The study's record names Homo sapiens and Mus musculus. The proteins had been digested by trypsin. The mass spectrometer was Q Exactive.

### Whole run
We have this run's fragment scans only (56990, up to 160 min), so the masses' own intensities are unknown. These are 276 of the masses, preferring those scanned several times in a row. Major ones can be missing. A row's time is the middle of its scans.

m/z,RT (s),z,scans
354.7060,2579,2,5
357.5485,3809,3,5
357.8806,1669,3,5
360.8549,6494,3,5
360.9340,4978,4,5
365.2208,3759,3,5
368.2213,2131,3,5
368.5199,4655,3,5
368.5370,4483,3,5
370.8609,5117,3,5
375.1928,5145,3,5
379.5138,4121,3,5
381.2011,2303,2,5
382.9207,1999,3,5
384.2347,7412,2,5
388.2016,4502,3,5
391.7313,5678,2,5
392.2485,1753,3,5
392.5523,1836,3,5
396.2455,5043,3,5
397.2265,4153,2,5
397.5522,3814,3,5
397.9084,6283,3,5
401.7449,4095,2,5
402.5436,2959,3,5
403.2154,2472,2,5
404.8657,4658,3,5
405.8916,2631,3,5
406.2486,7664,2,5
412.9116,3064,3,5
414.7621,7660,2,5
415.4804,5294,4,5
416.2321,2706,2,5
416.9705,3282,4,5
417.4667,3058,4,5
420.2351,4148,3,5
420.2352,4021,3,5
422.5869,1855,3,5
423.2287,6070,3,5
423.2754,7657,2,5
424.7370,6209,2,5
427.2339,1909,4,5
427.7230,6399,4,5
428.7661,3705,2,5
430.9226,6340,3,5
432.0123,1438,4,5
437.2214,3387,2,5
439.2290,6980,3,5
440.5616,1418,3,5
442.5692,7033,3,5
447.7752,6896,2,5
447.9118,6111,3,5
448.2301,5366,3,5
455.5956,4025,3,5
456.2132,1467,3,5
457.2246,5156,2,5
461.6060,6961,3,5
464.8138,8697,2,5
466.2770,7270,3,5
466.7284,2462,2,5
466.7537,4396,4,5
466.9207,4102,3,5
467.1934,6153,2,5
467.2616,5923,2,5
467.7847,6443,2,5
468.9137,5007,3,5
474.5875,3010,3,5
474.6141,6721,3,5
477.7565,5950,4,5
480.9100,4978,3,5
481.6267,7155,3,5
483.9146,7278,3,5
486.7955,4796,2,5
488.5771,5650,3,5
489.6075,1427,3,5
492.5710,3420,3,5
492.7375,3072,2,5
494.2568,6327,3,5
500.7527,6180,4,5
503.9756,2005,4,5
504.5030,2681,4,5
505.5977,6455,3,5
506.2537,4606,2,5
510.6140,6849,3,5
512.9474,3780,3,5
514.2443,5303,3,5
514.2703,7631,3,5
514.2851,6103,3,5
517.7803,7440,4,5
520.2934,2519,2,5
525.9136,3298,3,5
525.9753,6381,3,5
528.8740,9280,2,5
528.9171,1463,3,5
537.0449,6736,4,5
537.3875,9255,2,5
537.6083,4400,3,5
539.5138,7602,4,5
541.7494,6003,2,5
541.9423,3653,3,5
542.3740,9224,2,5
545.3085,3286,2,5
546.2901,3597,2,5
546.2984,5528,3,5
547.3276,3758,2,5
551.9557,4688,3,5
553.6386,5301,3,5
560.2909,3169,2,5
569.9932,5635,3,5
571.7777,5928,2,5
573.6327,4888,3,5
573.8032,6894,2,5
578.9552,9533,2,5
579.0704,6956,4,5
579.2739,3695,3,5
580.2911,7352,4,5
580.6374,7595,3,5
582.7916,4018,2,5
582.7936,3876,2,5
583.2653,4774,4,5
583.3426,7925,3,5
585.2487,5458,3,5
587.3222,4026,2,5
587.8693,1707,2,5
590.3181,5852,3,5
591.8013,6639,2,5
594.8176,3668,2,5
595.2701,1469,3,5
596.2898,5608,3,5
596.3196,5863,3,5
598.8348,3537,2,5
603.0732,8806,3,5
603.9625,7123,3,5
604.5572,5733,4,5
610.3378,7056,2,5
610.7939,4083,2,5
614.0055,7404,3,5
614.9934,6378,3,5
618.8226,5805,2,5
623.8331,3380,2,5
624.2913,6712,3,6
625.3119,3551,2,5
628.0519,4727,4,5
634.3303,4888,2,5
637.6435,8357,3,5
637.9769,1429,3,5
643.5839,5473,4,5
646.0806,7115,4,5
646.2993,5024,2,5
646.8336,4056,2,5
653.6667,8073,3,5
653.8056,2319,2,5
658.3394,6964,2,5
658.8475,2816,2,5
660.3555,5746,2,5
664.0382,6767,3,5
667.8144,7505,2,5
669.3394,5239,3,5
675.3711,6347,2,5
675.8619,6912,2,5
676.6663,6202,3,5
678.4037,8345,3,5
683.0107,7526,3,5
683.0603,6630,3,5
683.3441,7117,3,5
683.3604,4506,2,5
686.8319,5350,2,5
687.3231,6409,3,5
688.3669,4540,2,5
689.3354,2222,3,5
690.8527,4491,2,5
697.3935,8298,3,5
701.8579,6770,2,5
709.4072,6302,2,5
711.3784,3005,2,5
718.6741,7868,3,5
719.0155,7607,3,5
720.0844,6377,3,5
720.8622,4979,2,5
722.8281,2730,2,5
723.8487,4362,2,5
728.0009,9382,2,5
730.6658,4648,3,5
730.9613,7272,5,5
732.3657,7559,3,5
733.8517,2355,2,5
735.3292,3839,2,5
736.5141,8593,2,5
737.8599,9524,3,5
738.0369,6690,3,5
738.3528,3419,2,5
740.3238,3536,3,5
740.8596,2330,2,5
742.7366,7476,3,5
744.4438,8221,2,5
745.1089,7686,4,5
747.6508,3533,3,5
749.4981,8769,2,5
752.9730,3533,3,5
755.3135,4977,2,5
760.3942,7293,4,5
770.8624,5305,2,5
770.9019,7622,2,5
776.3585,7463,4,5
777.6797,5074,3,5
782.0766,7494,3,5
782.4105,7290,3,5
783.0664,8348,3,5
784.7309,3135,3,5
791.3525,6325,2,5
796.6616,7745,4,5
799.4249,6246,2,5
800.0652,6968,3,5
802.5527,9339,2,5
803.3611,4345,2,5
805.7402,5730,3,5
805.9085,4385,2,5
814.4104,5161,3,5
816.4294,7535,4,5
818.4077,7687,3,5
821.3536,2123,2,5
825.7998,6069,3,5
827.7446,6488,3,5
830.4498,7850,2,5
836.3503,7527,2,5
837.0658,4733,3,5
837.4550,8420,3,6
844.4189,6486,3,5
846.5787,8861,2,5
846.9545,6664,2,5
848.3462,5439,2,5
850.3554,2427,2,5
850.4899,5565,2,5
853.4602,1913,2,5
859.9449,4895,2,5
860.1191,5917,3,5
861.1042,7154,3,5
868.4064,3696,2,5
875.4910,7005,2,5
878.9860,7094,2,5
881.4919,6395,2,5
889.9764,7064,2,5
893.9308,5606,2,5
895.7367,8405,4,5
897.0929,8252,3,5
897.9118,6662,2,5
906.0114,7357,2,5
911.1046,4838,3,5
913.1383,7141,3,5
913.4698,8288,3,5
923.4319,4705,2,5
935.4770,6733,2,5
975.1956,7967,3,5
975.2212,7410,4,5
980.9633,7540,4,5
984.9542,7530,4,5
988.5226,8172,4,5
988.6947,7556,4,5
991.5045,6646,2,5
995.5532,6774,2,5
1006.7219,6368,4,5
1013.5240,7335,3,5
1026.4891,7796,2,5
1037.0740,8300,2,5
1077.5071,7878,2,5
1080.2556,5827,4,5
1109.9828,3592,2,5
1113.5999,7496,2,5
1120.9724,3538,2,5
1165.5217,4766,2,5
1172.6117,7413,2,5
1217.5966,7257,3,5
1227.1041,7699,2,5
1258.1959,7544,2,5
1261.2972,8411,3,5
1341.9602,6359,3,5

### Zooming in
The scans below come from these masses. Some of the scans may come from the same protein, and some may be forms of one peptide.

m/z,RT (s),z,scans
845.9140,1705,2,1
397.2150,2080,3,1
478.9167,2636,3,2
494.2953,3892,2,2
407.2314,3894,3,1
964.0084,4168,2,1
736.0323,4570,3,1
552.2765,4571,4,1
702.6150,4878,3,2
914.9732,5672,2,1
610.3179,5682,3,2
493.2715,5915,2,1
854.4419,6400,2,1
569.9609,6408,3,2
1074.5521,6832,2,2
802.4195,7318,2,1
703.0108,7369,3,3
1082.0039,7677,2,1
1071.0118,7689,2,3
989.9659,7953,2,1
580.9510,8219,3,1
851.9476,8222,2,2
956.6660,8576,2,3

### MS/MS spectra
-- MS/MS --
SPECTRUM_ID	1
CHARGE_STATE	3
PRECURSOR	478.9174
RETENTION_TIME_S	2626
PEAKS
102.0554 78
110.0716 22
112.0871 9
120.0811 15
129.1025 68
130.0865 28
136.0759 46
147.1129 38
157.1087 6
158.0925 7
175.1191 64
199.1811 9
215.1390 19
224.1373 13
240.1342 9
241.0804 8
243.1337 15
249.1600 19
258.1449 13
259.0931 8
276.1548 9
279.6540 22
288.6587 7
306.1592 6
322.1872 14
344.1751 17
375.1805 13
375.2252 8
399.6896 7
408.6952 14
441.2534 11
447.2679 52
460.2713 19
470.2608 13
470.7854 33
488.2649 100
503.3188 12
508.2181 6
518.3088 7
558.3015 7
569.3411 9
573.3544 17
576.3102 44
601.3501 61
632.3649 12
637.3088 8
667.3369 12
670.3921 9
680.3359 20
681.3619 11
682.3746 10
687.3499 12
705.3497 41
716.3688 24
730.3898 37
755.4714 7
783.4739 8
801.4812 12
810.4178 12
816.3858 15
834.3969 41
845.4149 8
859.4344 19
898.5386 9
Possible sequences:
* RMSLIEEEGSKR (99%)
Assigned peaks: y1 at 175.1191, y4 at 447.2679, y4^2 at 224.1373, y5 at 576.3102, y5^2 at 288.6587, y6 at 705.3497, y7 at 834.3969, b3 at 375.1805, b4 at 488.2649, b5 at 601.3501, b6 at 730.3898, b7 at 859.4344, y1-18 at 157.1087, y1-17 at 158.0925, y5-18 at 558.3015, y5-18^2 at 279.6540, y6-18^2 at 344.1751, y7-18 at 816.3858, y7-18^2 at 408.6952, a4 at 460.2713, a5 at 573.3544, int IE-28 at 215.1390, int EE-18 at 241.0804, int IE at 243.1337, int EE at 259.0931, E immonium at 102.0554, R-17 immonium at 112.0871

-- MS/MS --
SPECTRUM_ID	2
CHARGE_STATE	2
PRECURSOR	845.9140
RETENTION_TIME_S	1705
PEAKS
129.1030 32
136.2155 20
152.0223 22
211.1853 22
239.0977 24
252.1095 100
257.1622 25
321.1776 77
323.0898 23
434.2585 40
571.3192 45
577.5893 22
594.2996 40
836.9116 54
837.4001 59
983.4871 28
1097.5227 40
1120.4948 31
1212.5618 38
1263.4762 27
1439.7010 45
Possible sequences:
* HNKVDNPEADHLSSK (99%)
Assigned peaks: y3 at 321.1776, y4 at 434.2585, y5 at 571.3192, y9 at 983.4871, y10 at 1097.5227, y11 at 1212.5618, y13 at 1439.7010, b2 at 252.1095, b5 at 594.2996, b10 at 1120.4948, y1-18 at 129.1030, precursor-18^2 at 836.9116, precursor-17^2 at 837.4001

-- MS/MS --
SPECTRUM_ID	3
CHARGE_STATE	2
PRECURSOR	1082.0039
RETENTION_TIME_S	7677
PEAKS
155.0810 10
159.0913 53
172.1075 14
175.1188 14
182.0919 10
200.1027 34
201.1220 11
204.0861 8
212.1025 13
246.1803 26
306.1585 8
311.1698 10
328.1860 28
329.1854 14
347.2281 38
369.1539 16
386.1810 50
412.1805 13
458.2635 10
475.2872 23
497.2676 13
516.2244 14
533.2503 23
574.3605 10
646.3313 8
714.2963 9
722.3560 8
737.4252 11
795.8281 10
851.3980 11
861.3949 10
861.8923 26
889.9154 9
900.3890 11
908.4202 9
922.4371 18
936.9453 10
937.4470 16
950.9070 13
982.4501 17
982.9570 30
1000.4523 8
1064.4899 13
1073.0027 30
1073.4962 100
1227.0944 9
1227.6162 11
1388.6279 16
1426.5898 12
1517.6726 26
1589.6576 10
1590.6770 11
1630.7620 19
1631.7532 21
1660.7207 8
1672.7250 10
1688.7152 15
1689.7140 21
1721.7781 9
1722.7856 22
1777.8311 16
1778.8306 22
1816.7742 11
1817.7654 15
Possible sequences:
* QAWFIENEEQEYVQTVK + a sodium ion in place of a proton (+21.982 Da) (site open) (90%)
Assigned peaks: y2 at 246.1803, y3 at 347.2281, y4 at 475.2872, y5 at 574.3605, y6 at 737.4252, y11 at 1388.6279, y12 at 1517.6726, y13 at 1630.7620, y14 at 1777.8311, y15^2 at 982.4501, b2 at 200.1027, b3 at 386.1810, b4 at 533.2503, b5 at 646.3313, b11 at 1426.5898, b12 at 1589.6576, b13 at 1688.7152, b14 at 1816.7742, y4-17 at 458.2635, b2-18 at 182.0919, b3-17 at 369.1539, b4-17 at 516.2244, b8-18 at 1000.4523, a2 at 172.1075, a13 at 1660.7207, precursor-18^2 at 1073.0027, precursor-17^2 at 1073.4962, int TV at 201.1220, W immonium at 159.0913, y15^2 13C at 982.9570, y13 13C at 1631.7532, b13 13C at 1689.7140, y14 13C at 1778.8306, b14 13C at 1817.7654

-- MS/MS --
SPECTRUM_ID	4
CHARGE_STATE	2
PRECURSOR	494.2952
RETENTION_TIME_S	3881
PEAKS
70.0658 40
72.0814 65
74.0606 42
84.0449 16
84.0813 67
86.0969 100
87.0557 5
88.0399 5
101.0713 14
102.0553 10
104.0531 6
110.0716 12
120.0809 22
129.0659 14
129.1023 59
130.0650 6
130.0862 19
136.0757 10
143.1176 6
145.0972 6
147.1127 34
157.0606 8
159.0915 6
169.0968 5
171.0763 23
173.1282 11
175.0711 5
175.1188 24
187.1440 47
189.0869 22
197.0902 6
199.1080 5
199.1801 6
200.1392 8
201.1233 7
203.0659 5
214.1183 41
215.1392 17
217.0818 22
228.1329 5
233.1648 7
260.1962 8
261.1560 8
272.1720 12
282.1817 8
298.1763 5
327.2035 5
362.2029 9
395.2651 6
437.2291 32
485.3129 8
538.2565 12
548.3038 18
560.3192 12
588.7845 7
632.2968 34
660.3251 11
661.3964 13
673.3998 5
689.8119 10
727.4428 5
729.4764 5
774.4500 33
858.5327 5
Possible sequences:
* VNIISVTNK (99%)
Assigned peaks: y1 at 147.1127, y2 at 261.1560, y3 at 362.2029, y5 at 548.3038, y6 at 661.3964, b2 at 214.1183, b3 at 327.2035, b7 at 727.4428, y1-18 at 129.1023, y1-17 at 130.0862, b2-17 at 197.0902, V immonium at 72.0814, T immonium at 74.0606, K-17 immonium at 84.0813, L/I immonium at 86.0969, N immonium at 87.0557

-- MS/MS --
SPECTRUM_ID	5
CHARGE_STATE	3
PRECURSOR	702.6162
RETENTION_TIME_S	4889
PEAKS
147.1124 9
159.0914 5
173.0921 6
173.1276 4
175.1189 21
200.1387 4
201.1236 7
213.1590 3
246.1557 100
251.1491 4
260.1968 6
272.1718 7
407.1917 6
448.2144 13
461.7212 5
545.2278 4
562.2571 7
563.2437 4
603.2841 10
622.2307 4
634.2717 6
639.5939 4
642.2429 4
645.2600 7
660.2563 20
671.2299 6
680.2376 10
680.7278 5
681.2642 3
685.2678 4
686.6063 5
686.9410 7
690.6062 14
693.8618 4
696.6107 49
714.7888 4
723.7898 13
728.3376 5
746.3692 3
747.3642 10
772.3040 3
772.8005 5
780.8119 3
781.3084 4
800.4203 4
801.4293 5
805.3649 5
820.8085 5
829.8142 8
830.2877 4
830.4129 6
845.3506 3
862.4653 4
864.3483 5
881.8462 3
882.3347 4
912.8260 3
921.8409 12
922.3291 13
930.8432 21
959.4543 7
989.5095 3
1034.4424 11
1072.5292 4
Possible sequences:
* GDRSEDFGVNEDLADSDAR and a calcium ion in place of two protons (+37.947 Da), position not fixed by the fragments (90%)
Assigned peaks: y1 at 175.1189, y2 at 246.1557, y4 at 448.2144, y5 at 563.2437, y6 at 634.2717, y7 at 747.3642, y13^2 at 723.7898, y14^2 at 781.3084, b5 at 545.2278, b6 at 660.2563, b8 at 864.3483, b12^2 at 680.2376, b14^2 at 772.3040, b15^2 at 829.8142, b17^2 at 930.8432, y8-18 at 882.3347, y13-18^2 at 714.7888, y14-17^2 at 772.8005, b6-18 at 642.2429, b12-18^2 at 671.2299, b15-18^2 at 820.8085, b17-18^2 at 921.8409, b17-17^2 at 922.3291, precursor-18^3 at 696.6107

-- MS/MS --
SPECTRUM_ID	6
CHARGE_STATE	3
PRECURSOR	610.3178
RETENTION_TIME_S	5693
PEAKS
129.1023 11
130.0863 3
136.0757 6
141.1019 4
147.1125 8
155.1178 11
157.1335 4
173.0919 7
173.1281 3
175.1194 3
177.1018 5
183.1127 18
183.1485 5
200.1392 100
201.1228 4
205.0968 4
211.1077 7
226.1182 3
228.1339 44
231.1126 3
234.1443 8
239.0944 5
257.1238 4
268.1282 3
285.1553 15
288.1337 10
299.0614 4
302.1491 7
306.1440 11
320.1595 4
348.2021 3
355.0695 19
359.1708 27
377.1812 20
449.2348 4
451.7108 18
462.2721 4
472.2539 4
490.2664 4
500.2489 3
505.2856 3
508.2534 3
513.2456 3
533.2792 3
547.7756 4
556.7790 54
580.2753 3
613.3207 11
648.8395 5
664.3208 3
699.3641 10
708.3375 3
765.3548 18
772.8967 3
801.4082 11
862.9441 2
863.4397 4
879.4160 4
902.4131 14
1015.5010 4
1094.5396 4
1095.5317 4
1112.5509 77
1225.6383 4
Possible sequences:
* NLGFTAIPLHGQMSQSK (99%)
Assigned peaks: y1 at 147.1125, y2 at 234.1443, y4 at 449.2348, y5 at 580.2753, y6 at 708.3375, y7 at 765.3548, y8 at 902.4131, y8^2 at 451.7108, y9 at 1015.5010, y9^2 at 508.2534, y10 at 1112.5509, y10^2 at 556.7790, y11 at 1225.6383, y11^2 at 613.3207, y12^2 at 648.8395, y13^2 at 699.3641, y14^2 at 772.8967, y15^2 at 801.4082, b2 at 228.1339, b3 at 285.1553, y1-18 at 129.1023, y1-17 at 130.0863, y3-17^2 at 173.0919, y10-18 at 1094.5396, y10-17 at 1095.5317, y10-18^2 at 547.7756, b2-17 at 211.1077, b3-17 at 268.1282, a2 at 200.1392, int GF-28 at 177.1018, int GF at 205.0968, int GFT-18 at 288.1337, int FTA-18 at 302.1491, int GFT at 306.1440, int FTA at 320.1595, int PLH at 348.2021, int GFTA at 377.1812, int PLHGQ at 533.2792, int PLHGQM at 664.3208

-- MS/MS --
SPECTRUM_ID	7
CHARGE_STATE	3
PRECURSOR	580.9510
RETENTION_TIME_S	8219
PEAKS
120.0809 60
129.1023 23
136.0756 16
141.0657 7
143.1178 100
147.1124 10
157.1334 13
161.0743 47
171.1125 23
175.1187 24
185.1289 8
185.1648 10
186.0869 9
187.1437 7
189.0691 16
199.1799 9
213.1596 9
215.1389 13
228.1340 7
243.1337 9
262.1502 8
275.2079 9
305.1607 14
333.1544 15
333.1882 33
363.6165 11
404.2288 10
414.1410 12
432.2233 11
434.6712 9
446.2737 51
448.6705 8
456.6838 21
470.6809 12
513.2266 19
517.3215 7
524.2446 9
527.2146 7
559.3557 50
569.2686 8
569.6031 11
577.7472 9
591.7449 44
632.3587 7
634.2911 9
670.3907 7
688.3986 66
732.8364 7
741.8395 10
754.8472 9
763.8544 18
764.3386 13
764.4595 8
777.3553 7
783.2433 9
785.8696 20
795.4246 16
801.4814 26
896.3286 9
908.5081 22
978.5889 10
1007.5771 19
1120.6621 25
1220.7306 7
Possible sequences:
* GLGTDEDTLIEILASR with a calcium ion in place of two protons (+37.947 Da); the site is not settled (90%)
Assigned peaks: y1 at 175.1187, y2 at 262.1502, y3 at 333.1882, y4 at 446.2737, y5 at 559.3557, y6 at 688.3986, y7 at 801.4814, y14^2 at 785.8696, y14^3 at 524.2446, b2 at 171.1125, b3 at 228.1340, y6-18 at 670.3907, y14-17^2 at 777.3553, a2 at 143.1178

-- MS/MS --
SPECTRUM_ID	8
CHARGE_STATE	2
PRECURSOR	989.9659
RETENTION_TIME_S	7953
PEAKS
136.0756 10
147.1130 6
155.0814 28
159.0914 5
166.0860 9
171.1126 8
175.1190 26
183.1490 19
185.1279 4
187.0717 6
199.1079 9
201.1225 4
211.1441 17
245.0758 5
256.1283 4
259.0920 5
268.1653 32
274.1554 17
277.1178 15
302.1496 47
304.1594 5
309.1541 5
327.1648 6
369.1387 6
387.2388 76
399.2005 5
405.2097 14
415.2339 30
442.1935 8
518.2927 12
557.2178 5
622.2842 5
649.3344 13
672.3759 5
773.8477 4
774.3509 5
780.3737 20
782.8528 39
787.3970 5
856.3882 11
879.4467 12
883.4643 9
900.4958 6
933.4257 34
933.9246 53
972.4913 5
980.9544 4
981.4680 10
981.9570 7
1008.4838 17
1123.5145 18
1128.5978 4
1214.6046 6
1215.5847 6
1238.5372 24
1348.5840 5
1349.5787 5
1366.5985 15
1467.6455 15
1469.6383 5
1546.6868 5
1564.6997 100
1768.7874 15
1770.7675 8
Possible sequences:
* LPGFPTQDDEVMMLTER (99%)
Assigned peaks: y1 at 175.1190, y2 at 304.1594, y3 at 405.2097, y4 at 518.2927, y5 at 649.3344, y6 at 780.3737, y7 at 879.4467, y8 at 1008.4838, y9 at 1123.5145, y10 at 1238.5372, y11 at 1366.5985, y12 at 1467.6455, y13 at 1564.6997, y13^2 at 782.8528, y14^2 at 856.3882, y15 at 1768.7874, y16^2 at 933.4257, b2 at 211.1441, b3 at 268.1653, b4 at 415.2339, y11-18 at 1348.5840, y11-17 at 1349.5787, y13-18 at 1546.6868, y13-18^2 at 773.8477, a2 at 183.1490, a4 at 387.2388, precursor-18^2 at 980.9544, int PG at 155.0814, int PT-28 at 171.1126, int PT at 199.1079, int DE at 245.0758, int PGF at 302.1496, int PTQ-18 at 309.1541, int PTQ at 327.1648, int PGFP at 399.2005, int PTQD at 442.1935, int PTQDD at 557.2178, y13-18^2 13C at 774.3509, y16^2 13C at 933.9246

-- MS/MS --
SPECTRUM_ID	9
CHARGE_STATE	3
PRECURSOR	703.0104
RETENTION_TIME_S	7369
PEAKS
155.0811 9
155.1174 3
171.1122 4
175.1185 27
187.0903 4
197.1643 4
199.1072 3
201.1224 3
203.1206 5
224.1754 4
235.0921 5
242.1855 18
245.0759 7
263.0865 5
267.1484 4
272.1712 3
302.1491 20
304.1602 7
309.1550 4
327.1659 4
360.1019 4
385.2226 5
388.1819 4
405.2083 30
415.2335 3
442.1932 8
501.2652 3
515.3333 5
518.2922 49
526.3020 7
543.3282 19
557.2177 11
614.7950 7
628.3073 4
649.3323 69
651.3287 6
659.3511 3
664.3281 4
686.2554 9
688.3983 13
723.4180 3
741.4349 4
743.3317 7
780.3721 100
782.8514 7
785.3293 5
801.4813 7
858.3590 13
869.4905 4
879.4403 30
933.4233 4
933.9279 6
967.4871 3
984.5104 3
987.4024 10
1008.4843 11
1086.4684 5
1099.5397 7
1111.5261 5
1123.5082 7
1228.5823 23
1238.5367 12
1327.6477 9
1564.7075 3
Compared with scan 8, the neutral mass is about 128.09 Da heavier. The peaks in common include that scan's y6, y7, y8, y9, y10, y13, y13^2 and y16^2. Moved by the same mass: scan 8's b4 to 543.3282 (b5 here).
Possible sequences:
* KLPGFPTQDDEVMMLTER (99%)
Assigned peaks: y1 at 175.1185, y2 at 304.1602, y3 at 405.2083, y4 at 518.2922, y5 at 649.3323, y6 at 780.3721, y7 at 879.4403, y8 at 1008.4843, y9 at 1123.5082, y10 at 1238.5367, y13 at 1564.7075, y13^2 at 782.8514, y16^2 at 933.4233, b2 at 242.1855, b5 at 543.3282, b5^2 at 272.1712, b7 at 741.4349, b8 at 869.4905, b9 at 984.5104, b10 at 1099.5397, b11 at 1228.5823, b11^2 at 614.7950, b12 at 1327.6477, b12^2 at 664.3281, y3-17 at 388.1819, y4-17 at 501.2652, b2-18 at 224.1754, b5-17 at 526.3020, b7-18 at 723.4180, b9-17 at 967.4871, a5 at 515.3333, int PG at 155.0811, int PT-28 at 171.1122, int PT at 199.1072, int MM-28 at 235.0921, int DE at 245.0759, int MM at 263.0865, int PGF at 302.1491, int PTQ-18 at 309.1550, int PTQ at 327.1659, int DDE at 360.1019, int LPGF at 415.2335, int PTQD at 442.1932, int PTQDD at 557.2177, int PGFPTQ at 628.3073, y16^2 13C at 933.9279

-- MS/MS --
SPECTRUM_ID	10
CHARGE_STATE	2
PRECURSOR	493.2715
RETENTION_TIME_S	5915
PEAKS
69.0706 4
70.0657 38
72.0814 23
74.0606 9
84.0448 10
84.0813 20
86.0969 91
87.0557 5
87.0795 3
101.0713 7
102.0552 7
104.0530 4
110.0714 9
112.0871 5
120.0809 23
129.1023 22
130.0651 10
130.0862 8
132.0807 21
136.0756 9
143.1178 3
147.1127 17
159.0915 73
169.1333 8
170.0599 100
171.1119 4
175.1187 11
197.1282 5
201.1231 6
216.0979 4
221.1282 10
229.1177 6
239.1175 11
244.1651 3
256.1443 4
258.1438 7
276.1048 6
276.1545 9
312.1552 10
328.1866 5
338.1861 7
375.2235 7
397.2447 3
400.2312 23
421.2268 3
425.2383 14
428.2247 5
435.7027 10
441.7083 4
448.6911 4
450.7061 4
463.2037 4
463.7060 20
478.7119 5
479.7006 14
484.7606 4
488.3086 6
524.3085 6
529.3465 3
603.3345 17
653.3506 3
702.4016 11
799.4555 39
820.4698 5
Possible sequences:
* WPVDLVEK (99%)
Assigned peaks: y1 at 147.1127, y2 at 276.1545, y3 at 375.2235, y4 at 488.3086, y5 at 603.3345, y6 at 702.4016, y7 at 799.4555, y7^2 at 400.2312, y1-18 at 129.1023, y1-17 at 130.0862, y2-18 at 258.1438, a2 at 256.1443, precursor-17^2 at 484.7606, int PV-28 at 169.1333, int PV at 197.1282, int DL-28 at 201.1231, int DL at 229.1177, int PVD at 312.1552, int VDL at 328.1866, int PVDL at 425.2383, int PVDLV at 524.3085, int PVDLVE at 653.3506, P immonium at 70.0657, V immonium at 72.0814, E-18 immonium at 84.0448, K-17 immonium at 84.0813, L/I immonium at 86.0969, E immonium at 102.0552, W immonium at 159.0915

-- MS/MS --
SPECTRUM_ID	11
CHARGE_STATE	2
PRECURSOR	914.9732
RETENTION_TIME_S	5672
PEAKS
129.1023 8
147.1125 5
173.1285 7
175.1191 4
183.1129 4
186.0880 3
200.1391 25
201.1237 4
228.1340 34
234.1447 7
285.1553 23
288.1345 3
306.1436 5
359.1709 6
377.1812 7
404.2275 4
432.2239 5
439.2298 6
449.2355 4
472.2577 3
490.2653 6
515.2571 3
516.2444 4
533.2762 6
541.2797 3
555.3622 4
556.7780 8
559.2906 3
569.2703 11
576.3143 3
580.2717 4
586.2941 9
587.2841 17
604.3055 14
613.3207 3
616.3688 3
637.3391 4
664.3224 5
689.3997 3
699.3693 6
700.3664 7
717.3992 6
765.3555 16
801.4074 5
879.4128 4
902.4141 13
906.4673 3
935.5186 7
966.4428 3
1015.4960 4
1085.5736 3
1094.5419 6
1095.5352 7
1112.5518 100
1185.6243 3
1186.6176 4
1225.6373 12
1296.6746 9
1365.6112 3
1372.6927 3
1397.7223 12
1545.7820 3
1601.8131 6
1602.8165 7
Same neutral mass as scan 6, at another charge and at about the same time. Recurring here: scan 6's y8, y9, y10, y10^2, y11, y11^2, y13^2 and y15^2.
Possible sequences:
* NLGFTAIPLHGQMSQSK (99%)
Assigned peaks: y1 at 147.1125, y2 at 234.1447, y4 at 449.2355, y5 at 580.2717, y7 at 765.3555, y8 at 902.4141, y9 at 1015.4960, y10 at 1112.5518, y10^2 at 556.7780, y11 at 1225.6373, y11^2 at 613.3207, y12 at 1296.6746, y13 at 1397.7223, y13^2 at 699.3693, y15 at 1601.8131, y15^2 at 801.4074, b2 at 228.1340, b3 at 285.1553, b4 at 432.2239, b5 at 533.2762, b6 at 604.3055, b7 at 717.3992, y1-18 at 129.1023, y10-18 at 1094.5419, y10-17 at 1095.5352, b5-18 at 515.2571, b5-17 at 516.2444, b6-18 at 586.2941, b6-17 at 587.2841, b7-17 at 700.3664, a2 at 200.1391, a4 at 404.2275, a6 at 576.3143, a7 at 689.3997, precursor-17^2 at 906.4673, int GQ at 186.0880, int GFT-18 at 288.1345, int GFT at 306.1436, int GFTA at 377.1812, int PLHGQM at 664.3224, y15 13C at 1602.8165

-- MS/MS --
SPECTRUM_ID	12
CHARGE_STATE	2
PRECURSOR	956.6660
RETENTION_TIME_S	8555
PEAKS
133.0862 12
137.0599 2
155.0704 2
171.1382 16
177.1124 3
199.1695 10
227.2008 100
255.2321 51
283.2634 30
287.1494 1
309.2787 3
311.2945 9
Possible sequences: unassigned

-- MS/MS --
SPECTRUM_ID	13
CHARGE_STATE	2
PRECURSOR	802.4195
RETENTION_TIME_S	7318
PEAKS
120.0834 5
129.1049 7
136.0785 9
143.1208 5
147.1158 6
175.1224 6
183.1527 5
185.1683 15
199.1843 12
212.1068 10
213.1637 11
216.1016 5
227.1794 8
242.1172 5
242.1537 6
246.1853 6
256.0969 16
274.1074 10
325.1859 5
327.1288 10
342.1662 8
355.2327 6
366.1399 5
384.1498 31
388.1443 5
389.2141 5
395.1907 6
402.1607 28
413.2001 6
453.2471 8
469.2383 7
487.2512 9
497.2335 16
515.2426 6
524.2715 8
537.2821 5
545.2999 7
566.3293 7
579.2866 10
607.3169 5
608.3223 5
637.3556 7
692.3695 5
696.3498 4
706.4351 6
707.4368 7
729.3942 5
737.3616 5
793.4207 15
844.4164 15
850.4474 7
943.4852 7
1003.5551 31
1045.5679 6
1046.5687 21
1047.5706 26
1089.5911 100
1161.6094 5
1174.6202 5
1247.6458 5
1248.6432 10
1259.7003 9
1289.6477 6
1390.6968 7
Possible sequences:
* DGTAGIPNLQLYDVK (99%)
Assigned peaks: y2 at 246.1853, y4 at 524.2715, y5 at 637.3556, y9 at 1089.5911, y9^2 at 545.2999, y11 at 1259.7003, b3 at 274.1074, b5 at 402.1607, b6 at 515.2426, b3-18 at 256.0969, b4-18 at 327.1288, b5-18 at 384.1498, b6-18 at 497.2335, a6 at 487.2512, precursor-18^2 at 793.4207, int IPN at 325.1859, int PNLQ at 453.2471, int PNLQL at 566.3293, int PNLQLY at 729.3942, Y immonium at 136.0785
Looks chimeric with: LLQSNPVLEAFGNAK [z=2] - b3 at 355.2327, y4 at 389.2141, y6 at 607.3169, y10 at 1045.5679

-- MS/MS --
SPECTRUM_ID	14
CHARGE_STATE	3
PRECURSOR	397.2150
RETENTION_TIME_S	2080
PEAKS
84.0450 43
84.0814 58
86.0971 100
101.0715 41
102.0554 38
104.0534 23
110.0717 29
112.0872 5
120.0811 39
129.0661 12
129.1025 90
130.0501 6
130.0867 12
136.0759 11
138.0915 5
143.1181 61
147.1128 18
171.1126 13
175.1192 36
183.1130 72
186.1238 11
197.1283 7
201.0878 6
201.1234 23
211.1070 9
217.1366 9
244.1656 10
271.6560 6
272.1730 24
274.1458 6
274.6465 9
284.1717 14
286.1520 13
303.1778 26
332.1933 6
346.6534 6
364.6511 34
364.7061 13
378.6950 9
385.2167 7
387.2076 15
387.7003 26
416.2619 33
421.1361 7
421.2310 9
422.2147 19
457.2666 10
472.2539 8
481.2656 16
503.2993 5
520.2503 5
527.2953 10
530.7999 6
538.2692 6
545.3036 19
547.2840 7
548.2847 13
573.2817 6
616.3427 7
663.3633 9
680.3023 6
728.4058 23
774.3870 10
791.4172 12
Possible sequences:
* EVGIQEIHHK (99%)
Assigned peaks: y1 at 147.1128, y2 at 284.1717, y3 at 421.2310, y5 at 663.3633, y6 at 791.4172, y8^2 at 481.2656, y9^2 at 530.7999, y1-18 at 129.1025, y1-17 at 130.0867, y6-17 at 774.3870, y6-18^2 at 387.2076, y6-17^2 at 387.7003, b2-18 at 211.1070, a1 at 102.0554, a2 at 201.1234, E-18 immonium at 84.0450, K-17 immonium at 84.0814, L/I immonium at 86.0971, Q immonium at 101.0715, H immonium at 110.0717

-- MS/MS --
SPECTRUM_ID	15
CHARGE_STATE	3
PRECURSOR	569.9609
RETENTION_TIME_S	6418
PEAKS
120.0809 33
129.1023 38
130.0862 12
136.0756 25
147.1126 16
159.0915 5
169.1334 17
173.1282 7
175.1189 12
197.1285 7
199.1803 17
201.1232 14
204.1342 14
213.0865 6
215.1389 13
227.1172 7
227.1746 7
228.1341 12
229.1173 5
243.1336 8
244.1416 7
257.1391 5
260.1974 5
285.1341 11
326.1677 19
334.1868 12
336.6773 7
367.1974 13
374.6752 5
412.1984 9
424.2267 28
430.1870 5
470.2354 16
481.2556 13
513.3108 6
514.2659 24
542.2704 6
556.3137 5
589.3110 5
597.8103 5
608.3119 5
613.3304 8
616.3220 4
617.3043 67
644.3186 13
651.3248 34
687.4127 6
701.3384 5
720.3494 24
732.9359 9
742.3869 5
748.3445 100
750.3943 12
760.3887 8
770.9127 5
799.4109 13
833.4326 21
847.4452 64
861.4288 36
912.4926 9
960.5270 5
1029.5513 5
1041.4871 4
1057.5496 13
Possible sequences:
* SRPEFMLPVHFYGK (99%)
Assigned peaks: y1 at 147.1126, y2 at 204.1342, y3 at 367.1974, y4 at 514.2659, y5 at 651.3248, y5^2 at 326.1677, y6 at 750.3943, y7 at 847.4452, y7^2 at 424.2267, y8 at 960.5270, b2 at 244.1416, b4 at 470.2354, b5 at 617.3043, b6 at 748.3445, b6^2 at 374.6752, b7 at 861.4288, b9 at 1057.5496, b10^2 at 597.8103, y1-18 at 129.1023, y1-17 at 130.0862, a5 at 589.3110, a6 at 720.3494, a7 at 833.4326, a9 at 1029.5513, int PV-28 at 169.1334, int PV at 197.1285, int HF-28 at 257.1391, int HF at 285.1341, int PVH at 334.1868, int PVHF at 481.2556, int PVHFY at 644.3186, int PVHFYG at 701.3384, F immonium at 120.0809, Y immonium at 136.0756

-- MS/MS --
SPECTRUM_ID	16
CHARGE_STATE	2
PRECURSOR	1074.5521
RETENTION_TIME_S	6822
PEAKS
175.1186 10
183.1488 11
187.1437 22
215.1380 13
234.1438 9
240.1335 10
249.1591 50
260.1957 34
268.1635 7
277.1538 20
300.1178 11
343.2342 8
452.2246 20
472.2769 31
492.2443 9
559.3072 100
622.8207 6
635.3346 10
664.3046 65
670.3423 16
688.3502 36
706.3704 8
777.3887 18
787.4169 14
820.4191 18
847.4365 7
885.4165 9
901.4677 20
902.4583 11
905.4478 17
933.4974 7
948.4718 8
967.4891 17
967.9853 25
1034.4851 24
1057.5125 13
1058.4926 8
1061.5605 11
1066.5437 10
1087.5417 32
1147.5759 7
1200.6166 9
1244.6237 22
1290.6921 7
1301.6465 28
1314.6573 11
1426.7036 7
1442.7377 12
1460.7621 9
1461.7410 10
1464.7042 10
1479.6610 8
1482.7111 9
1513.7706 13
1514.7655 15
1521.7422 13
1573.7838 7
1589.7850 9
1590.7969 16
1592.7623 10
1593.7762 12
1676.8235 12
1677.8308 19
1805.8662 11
Possible sequences:
* TIKEYAQNIWNVEPSDLK (99%)
Assigned peaks: y2 at 260.1957, y5 at 559.3072, y6 at 688.3502, y7 at 787.4169, y8 at 901.4677, y9 at 1087.5417, y10 at 1200.6166, y11 at 1314.6573, y12 at 1442.7377, y13 at 1513.7706, y14 at 1676.8235, y15 at 1805.8662, y16^2 at 967.4891, b2 at 215.1380, b3 at 343.2342, b4 at 472.2769, b5 at 635.3346, b6 at 706.3704, b8 at 948.4718, b9 at 1061.5605, b12 at 1460.7621, b13 at 1589.7850, y6-18 at 670.3423, a2 at 187.1437, int PSD at 300.1178, int KEYA at 492.2443, y16^2 13C at 967.9853, y13 13C at 1514.7655, b13 13C at 1590.7969, y14 13C at 1677.8308

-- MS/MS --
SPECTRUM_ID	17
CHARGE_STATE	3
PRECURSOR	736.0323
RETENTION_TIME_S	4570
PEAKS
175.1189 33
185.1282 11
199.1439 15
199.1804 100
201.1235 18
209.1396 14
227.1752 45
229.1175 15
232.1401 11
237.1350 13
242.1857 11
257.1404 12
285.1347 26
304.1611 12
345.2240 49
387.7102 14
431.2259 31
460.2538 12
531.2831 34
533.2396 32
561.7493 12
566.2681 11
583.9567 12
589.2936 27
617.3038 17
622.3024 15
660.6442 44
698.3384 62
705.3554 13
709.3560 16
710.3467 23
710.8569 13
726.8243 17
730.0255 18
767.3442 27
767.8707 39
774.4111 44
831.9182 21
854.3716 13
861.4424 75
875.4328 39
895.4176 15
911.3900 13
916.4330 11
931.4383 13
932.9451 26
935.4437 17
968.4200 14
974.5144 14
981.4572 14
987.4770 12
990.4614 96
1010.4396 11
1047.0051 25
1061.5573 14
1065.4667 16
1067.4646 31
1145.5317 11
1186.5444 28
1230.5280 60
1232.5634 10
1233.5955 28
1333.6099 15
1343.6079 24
Possible sequences:
* ILDDSKDSVGDSLSGKEDLGR (99%)
Assigned peaks: y1 at 175.1189, y2 at 232.1401, y3 at 345.2240, y4 at 460.2538, y5 at 589.2936, y7 at 774.4111, y7^2 at 387.7102, y8 at 861.4424, y8^2 at 431.2259, y10 at 1061.5573, y10^2 at 531.2831, y12 at 1233.5955, y12^2 at 617.3038, y15^2 at 767.8707, y16^2 at 831.9182, y17^2 at 875.4328, y18^2 at 932.9451, y18^3 at 622.3024, y19^2 at 990.4614, y19^3 at 660.6442, y20^2 at 1047.0051, y20^3 at 698.3384, b2 at 227.1752, b11 at 1145.5317, b12 at 1232.5634, b18^2 at 931.4383, y19-18^2 at 981.4572, a2 at 199.1804, precursor-18^3 at 730.0255, int SL at 201.1235, int LD at 229.1175

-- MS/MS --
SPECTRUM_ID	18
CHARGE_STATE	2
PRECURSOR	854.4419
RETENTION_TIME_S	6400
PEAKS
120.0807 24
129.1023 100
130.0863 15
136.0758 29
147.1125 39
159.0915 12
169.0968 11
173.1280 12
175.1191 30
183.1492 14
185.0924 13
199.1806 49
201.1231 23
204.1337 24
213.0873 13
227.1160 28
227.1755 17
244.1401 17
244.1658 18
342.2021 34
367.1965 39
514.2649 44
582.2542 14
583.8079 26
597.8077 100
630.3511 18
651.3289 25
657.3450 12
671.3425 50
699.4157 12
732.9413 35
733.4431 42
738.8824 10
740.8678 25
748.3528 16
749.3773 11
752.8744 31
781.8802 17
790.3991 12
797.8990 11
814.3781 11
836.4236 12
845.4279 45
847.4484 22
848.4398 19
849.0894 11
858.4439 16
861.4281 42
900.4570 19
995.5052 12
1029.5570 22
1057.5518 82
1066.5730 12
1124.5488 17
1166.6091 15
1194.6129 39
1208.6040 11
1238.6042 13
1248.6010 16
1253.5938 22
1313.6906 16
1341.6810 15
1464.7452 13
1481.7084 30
The same neutral mass as scan 15, at another charge and at about the same time. The peaks in common include that scan's b9, b10^2, y1, y2, y3, y4, y5 and y7.
Possible sequences:
* SRPEFMLPVHFYGK (99%)
Assigned peaks: y1 at 147.1125, y2 at 204.1337, y3 at 367.1965, y4 at 514.2649, y5 at 651.3289, y7 at 847.4484, y12 at 1464.7452, b2 at 244.1401, b6 at 748.3528, b7 at 861.4281, b9 at 1057.5518, b10 at 1194.6129, b10^2 at 597.8077, b11 at 1341.6810, b11^2 at 671.3425, b12^2 at 752.8744, y1-18 at 129.1023, y1-17 at 130.0863, b2-17 at 227.1160, a9 at 1029.5570, a10 at 1166.6091, a11 at 1313.6906, precursor-18^2 at 845.4279, F immonium at 120.0807, Y immonium at 136.0758

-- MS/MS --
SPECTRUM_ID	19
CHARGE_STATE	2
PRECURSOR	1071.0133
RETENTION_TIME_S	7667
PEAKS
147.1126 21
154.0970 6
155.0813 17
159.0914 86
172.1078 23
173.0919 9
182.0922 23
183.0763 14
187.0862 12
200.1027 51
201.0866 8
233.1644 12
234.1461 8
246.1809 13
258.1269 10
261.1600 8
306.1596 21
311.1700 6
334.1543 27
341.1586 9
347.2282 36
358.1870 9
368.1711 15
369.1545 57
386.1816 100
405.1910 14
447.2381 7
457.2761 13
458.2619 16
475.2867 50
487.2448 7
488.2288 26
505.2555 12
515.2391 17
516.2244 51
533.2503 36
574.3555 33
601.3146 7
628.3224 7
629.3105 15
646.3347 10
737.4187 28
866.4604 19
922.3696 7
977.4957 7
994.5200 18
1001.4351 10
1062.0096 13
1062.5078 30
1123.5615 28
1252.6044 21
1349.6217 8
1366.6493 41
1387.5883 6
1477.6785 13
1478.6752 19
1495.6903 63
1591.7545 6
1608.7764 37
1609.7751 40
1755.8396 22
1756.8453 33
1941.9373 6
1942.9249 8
Against scan 3, the neutral mass is about 21.98 Da lighter. Recurring here: scan 3's b3, b4, b5, y2, y3, y4, y5 and y6. Moved by the same mass: scan 3's y11 to 1366.6493, y12 to 1495.6903, y13 to 1608.7764, y14 to 1755.8396.
Possible sequences:
* QAWFIENEEQEYVQTVK (99%)
Assigned peaks: y1 at 147.1126, y2 at 246.1809, y3 at 347.2282, y4 at 475.2867, y5 at 574.3555, y6 at 737.4187, y7 at 866.4604, y8 at 994.5200, y9 at 1123.5615, y10 at 1252.6044, y11 at 1366.6493, y12 at 1495.6903, y13 at 1608.7764, y14 at 1755.8396, y15 at 1941.9373, b2 at 200.1027, b3 at 386.1816, b4 at 533.2503, b5 at 646.3347, y4-18 at 457.2761, y4-17 at 458.2619, y8-17 at 977.4957, y11-17 at 1349.6217, y12-18 at 1477.6785, y12-17 at 1478.6752, y13-17 at 1591.7545, b2-18 at 182.0922, b2-17 at 183.0763, b3-18 at 368.1711, b3-17 at 369.1545, b4-18 at 515.2391, b4-17 at 516.2244, b5-18 at 628.3224, b5-17 at 629.3105, b8-17 at 1001.4351, b11-17 at 1387.5883, a2 at 172.1078, a3 at 358.1870, a4 at 505.2555, precursor-18^2 at 1062.0096, precursor-17^2 at 1062.5078, int FI-28 at 233.1644, int FI at 261.1600, int WF-28 at 306.1596, int WF at 334.1543, int AWF at 405.1910, int WFI at 447.2381, W immonium at 159.0914, y13 13C at 1609.7751, y14 13C at 1756.8453, y15 13C at 1942.9249

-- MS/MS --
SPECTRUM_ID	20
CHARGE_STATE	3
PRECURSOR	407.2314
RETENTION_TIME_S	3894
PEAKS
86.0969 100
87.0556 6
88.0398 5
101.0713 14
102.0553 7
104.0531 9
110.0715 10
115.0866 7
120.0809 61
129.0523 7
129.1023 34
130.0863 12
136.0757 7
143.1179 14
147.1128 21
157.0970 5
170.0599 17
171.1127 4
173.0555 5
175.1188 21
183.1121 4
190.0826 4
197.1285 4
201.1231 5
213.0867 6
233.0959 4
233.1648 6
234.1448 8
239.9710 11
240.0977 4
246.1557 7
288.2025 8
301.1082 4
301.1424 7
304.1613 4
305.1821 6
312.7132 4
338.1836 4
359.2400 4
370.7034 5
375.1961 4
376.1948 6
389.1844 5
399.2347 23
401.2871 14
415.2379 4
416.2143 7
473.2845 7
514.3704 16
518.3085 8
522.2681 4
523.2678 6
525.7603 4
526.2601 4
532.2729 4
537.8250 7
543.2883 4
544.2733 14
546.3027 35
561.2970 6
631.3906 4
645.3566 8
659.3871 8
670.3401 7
Possible sequences:
* RLEFLQQASK (99%)
Assigned peaks: y1 at 147.1128, y2 at 234.1448, y3 at 305.1821, y5 at 561.2970, b3 at 399.2347, b4 at 546.3027, b5 at 659.3871, y1-18 at 129.1023, y1-17 at 130.0863, y4-17 at 416.2143, y5-18 at 543.2883, y5-17 at 544.2733, a4 at 518.3085, a5 at 631.3906, L/I immonium at 86.0969, Q immonium at 101.0713, E immonium at 102.0553, F immonium at 120.0809

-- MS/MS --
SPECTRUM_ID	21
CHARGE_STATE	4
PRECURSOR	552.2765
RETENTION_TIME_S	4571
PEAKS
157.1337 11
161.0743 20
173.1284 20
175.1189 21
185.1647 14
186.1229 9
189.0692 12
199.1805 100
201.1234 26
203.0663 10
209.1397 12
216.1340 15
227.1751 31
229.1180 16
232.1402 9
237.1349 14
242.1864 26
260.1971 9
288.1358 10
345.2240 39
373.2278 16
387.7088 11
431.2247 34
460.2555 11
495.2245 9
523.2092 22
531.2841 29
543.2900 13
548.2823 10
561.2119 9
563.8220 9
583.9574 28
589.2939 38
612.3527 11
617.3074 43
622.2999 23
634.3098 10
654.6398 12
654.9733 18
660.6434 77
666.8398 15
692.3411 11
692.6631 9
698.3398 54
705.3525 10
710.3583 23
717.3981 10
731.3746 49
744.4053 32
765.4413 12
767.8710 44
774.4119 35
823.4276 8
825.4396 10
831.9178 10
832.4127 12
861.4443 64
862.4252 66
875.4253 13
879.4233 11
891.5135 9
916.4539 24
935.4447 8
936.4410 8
Same neutral mass as scan 17, at another charge and at about the same time. Recurring here: scan 17's y10^2, y12^2, y15^2, y16^2, y17^2, y18^3, y19^3 and y20^3.
Possible sequences:
* ILDDSKDSVGDSLSGKEDLGR (99%)
Assigned peaks: y1 at 175.1189, y2 at 232.1402, y3 at 345.2240, y4 at 460.2555, y5 at 589.2939, y7 at 774.4119, y7^2 at 387.7088, y8 at 861.4443, y8^2 at 431.2247, y10^2 at 531.2841, y12^2 at 617.3074, y13^2 at 666.8398, y14^2 at 710.3583, y15^2 at 767.8710, y16^2 at 831.9178, y17^2 at 875.4253, y17^3 at 583.9574, y18^3 at 622.2999, y19^3 at 660.6434, y20^3 at 698.3398, b2 at 227.1751, a2 at 199.1805, int SL-28 at 173.1284, int GK at 186.1229, int SL at 201.1234, int DS at 203.0663, int SK at 216.1340, int LD at 229.1180, y16^2 13C at 832.4127

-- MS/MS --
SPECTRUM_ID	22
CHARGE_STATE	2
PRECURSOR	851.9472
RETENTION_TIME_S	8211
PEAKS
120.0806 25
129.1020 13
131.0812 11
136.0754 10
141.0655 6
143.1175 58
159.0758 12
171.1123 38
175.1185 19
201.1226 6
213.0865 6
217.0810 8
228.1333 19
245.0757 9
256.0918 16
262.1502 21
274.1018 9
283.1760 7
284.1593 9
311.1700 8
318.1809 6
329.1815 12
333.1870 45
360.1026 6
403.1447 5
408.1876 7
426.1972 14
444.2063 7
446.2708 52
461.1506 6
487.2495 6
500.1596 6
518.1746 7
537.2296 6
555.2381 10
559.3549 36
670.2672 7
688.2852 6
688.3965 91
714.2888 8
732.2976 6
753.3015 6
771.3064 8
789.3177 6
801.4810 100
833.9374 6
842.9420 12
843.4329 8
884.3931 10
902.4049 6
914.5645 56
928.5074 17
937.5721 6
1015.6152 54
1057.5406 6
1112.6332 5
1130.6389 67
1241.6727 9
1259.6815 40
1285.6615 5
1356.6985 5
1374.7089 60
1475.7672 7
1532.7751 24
Relative to scan 7, this peptide measures about 37.95 Da lighter. Recurring here: that scan's b3, y1, y2, y3, y4, y5, y6 and y7.
Possible sequences:
* GLGTDEDTLIEILASR (99%)
Assigned peaks: y1 at 175.1185, y2 at 262.1502, y3 at 333.1870, y4 at 446.2708, y5 at 559.3549, y6 at 688.3965, y7 at 801.4810, y8 at 914.5645, y9 at 1015.6152, y10 at 1130.6389, y11 at 1259.6815, y12 at 1374.7089, y13 at 1475.7672, y14 at 1532.7751, b2 at 171.1123, b3 at 228.1333, b4 at 329.1815, b5 at 444.2063, b8 at 789.3177, b9 at 902.4049, y10-18 at 1112.6332, y11-18 at 1241.6727, y12-18 at 1356.6985, b4-18 at 311.1700, b5-18 at 426.1972, b6-18 at 555.2381, b7-18 at 670.2672, b8-18 at 771.3064, b9-18 at 884.3931, a2 at 143.1175, precursor-18^2 at 842.9420, precursor-17^2 at 843.4329, int GT-28 at 131.0812, int GT-18 at 141.0655, int GT at 159.0758, int TD at 217.0810, int DE at 245.0757, int GTD-18 at 256.0918, int GTD at 274.1018, int DED at 360.1026, int GTDE at 403.1447, int TDED at 461.1506

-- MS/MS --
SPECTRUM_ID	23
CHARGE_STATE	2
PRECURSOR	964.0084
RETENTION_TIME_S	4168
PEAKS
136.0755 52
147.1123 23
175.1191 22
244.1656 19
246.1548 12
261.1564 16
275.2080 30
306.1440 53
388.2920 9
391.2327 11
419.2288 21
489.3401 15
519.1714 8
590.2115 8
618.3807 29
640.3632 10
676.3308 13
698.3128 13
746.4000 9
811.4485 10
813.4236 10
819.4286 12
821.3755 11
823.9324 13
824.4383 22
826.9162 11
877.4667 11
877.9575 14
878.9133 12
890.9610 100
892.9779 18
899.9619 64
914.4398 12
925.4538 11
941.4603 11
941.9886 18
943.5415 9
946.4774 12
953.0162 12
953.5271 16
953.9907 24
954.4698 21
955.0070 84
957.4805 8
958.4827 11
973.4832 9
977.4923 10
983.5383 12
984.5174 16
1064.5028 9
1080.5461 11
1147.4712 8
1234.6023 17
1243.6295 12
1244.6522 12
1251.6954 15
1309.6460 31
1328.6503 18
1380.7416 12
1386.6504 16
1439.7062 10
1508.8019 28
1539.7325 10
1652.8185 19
Possible sequences:
* AAYLQETGKPLDETLKK + a sodium ion in place of a proton (+21.982 Da) (site open) (90%)
Assigned peaks: y1 at 147.1123, y2 at 275.2080, y3 at 388.2920, y4 at 489.3401, y5 at 618.3807, y8 at 943.5415, y12 at 1380.7416, y13 at 1508.8019, y14^2 at 811.4485, y15^2 at 892.9779, b3 at 306.1440, b4 at 419.2288, b6 at 698.3128, b12 at 1309.6460, b14 at 1539.7325, b15 at 1652.8185, b15^2 at 826.9162, b16^2 at 890.9610, y13-17^2 at 746.4000, b10-17 at 1064.5028, a4 at 391.2327, precursor-18^2 at 955.0070, Y immonium at 136.0755

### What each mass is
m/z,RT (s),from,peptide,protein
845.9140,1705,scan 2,HNKVDNPEADHLSSK,MGA
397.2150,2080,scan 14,EVGIQEIHHK,ELP3
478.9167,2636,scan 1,RMSLIEEEGSKR,PYGL
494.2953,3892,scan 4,VNIISVTNK,EIF2A
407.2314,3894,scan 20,RLEFLQQASK,PPP1R15B
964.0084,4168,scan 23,"AAYLQETGKPLDETLKK and a sodium ion in place of a proton (+21.982 Da), position not fixed by the fragments",ANXA1
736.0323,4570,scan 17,ILDDSKDSVGDSLSGKEDLGR,MGA
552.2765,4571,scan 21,ILDDSKDSVGDSLSGKEDLGR,MGA
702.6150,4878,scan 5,GDRSEDFGVNEDLADSDAR + a calcium ion in place of two protons (+37.947 Da) (site open),ANXA1
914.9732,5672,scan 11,NLGFTAIPLHGQMSQSK,DDX47
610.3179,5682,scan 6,NLGFTAIPLHGQMSQSK,DDX47
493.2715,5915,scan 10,WPVDLVEK,PYGL
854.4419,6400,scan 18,SRPEFMLPVHFYGK,PYGL
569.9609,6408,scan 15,SRPEFMLPVHFYGK,PYGL
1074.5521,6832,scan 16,TIKEYAQNIWNVEPSDLK,PYGL
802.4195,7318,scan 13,DGTAGIPNLQLYDVK,EIF2A
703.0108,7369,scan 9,KLPGFPTQDDEVMMLTER,DDX47
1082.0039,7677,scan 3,"QAWFIENEEQEYVQTVK, carrying a sodium ion in place of a proton (+21.982 Da) at an undetermined site",ANXA1
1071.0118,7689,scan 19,QAWFIENEEQEYVQTVK,ANXA1
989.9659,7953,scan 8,LPGFPTQDDEVMMLTER,DDX47
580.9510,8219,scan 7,"GLGTDEDTLIEILASR and a calcium ion in place of two protons (+37.947 Da), position not fixed by the fragments",ANXA1
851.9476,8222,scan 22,GLGTDEDTLIEILASR,ANXA1
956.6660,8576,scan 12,unlabelled,-

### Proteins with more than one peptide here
- Scans 1, 10, 15, 16 and 18: 4 peptides of Glycogen phosphorylase, liver form (PYGL, P06737). These scans cover residues 193-206, 388-395, 428-439 and 817-834 of its 847 residues.
- Scans 2, 17 and 21: 2 peptides of MAX gene-associated protein (MGA, Q8IWI9). These scans cover residues 430-444 and 565-585 of its 3065 residues.
- Scans 3, 5, 7, 19, 22 and 23: 4 peptides of Annexin A1 (ANXA1, P04083). These scans cover residues 10-26, 82-98, 129-144 and 186-204 of its 346 residues.
- Scans 4 and 13: 2 peptides of Eukaryotic translation initiation factor 2A (EIF2A, Q9BY44). These scans cover residues 59-67 and 101-115 of its 585 residues.
- Scans 6, 8, 9 and 11: 3 peptides of Probable ATP-dependent RNA helicase DDX47 (DDX47, Q9H0S4). These scans cover residues 285-301 and 385-402 of its 455 residues.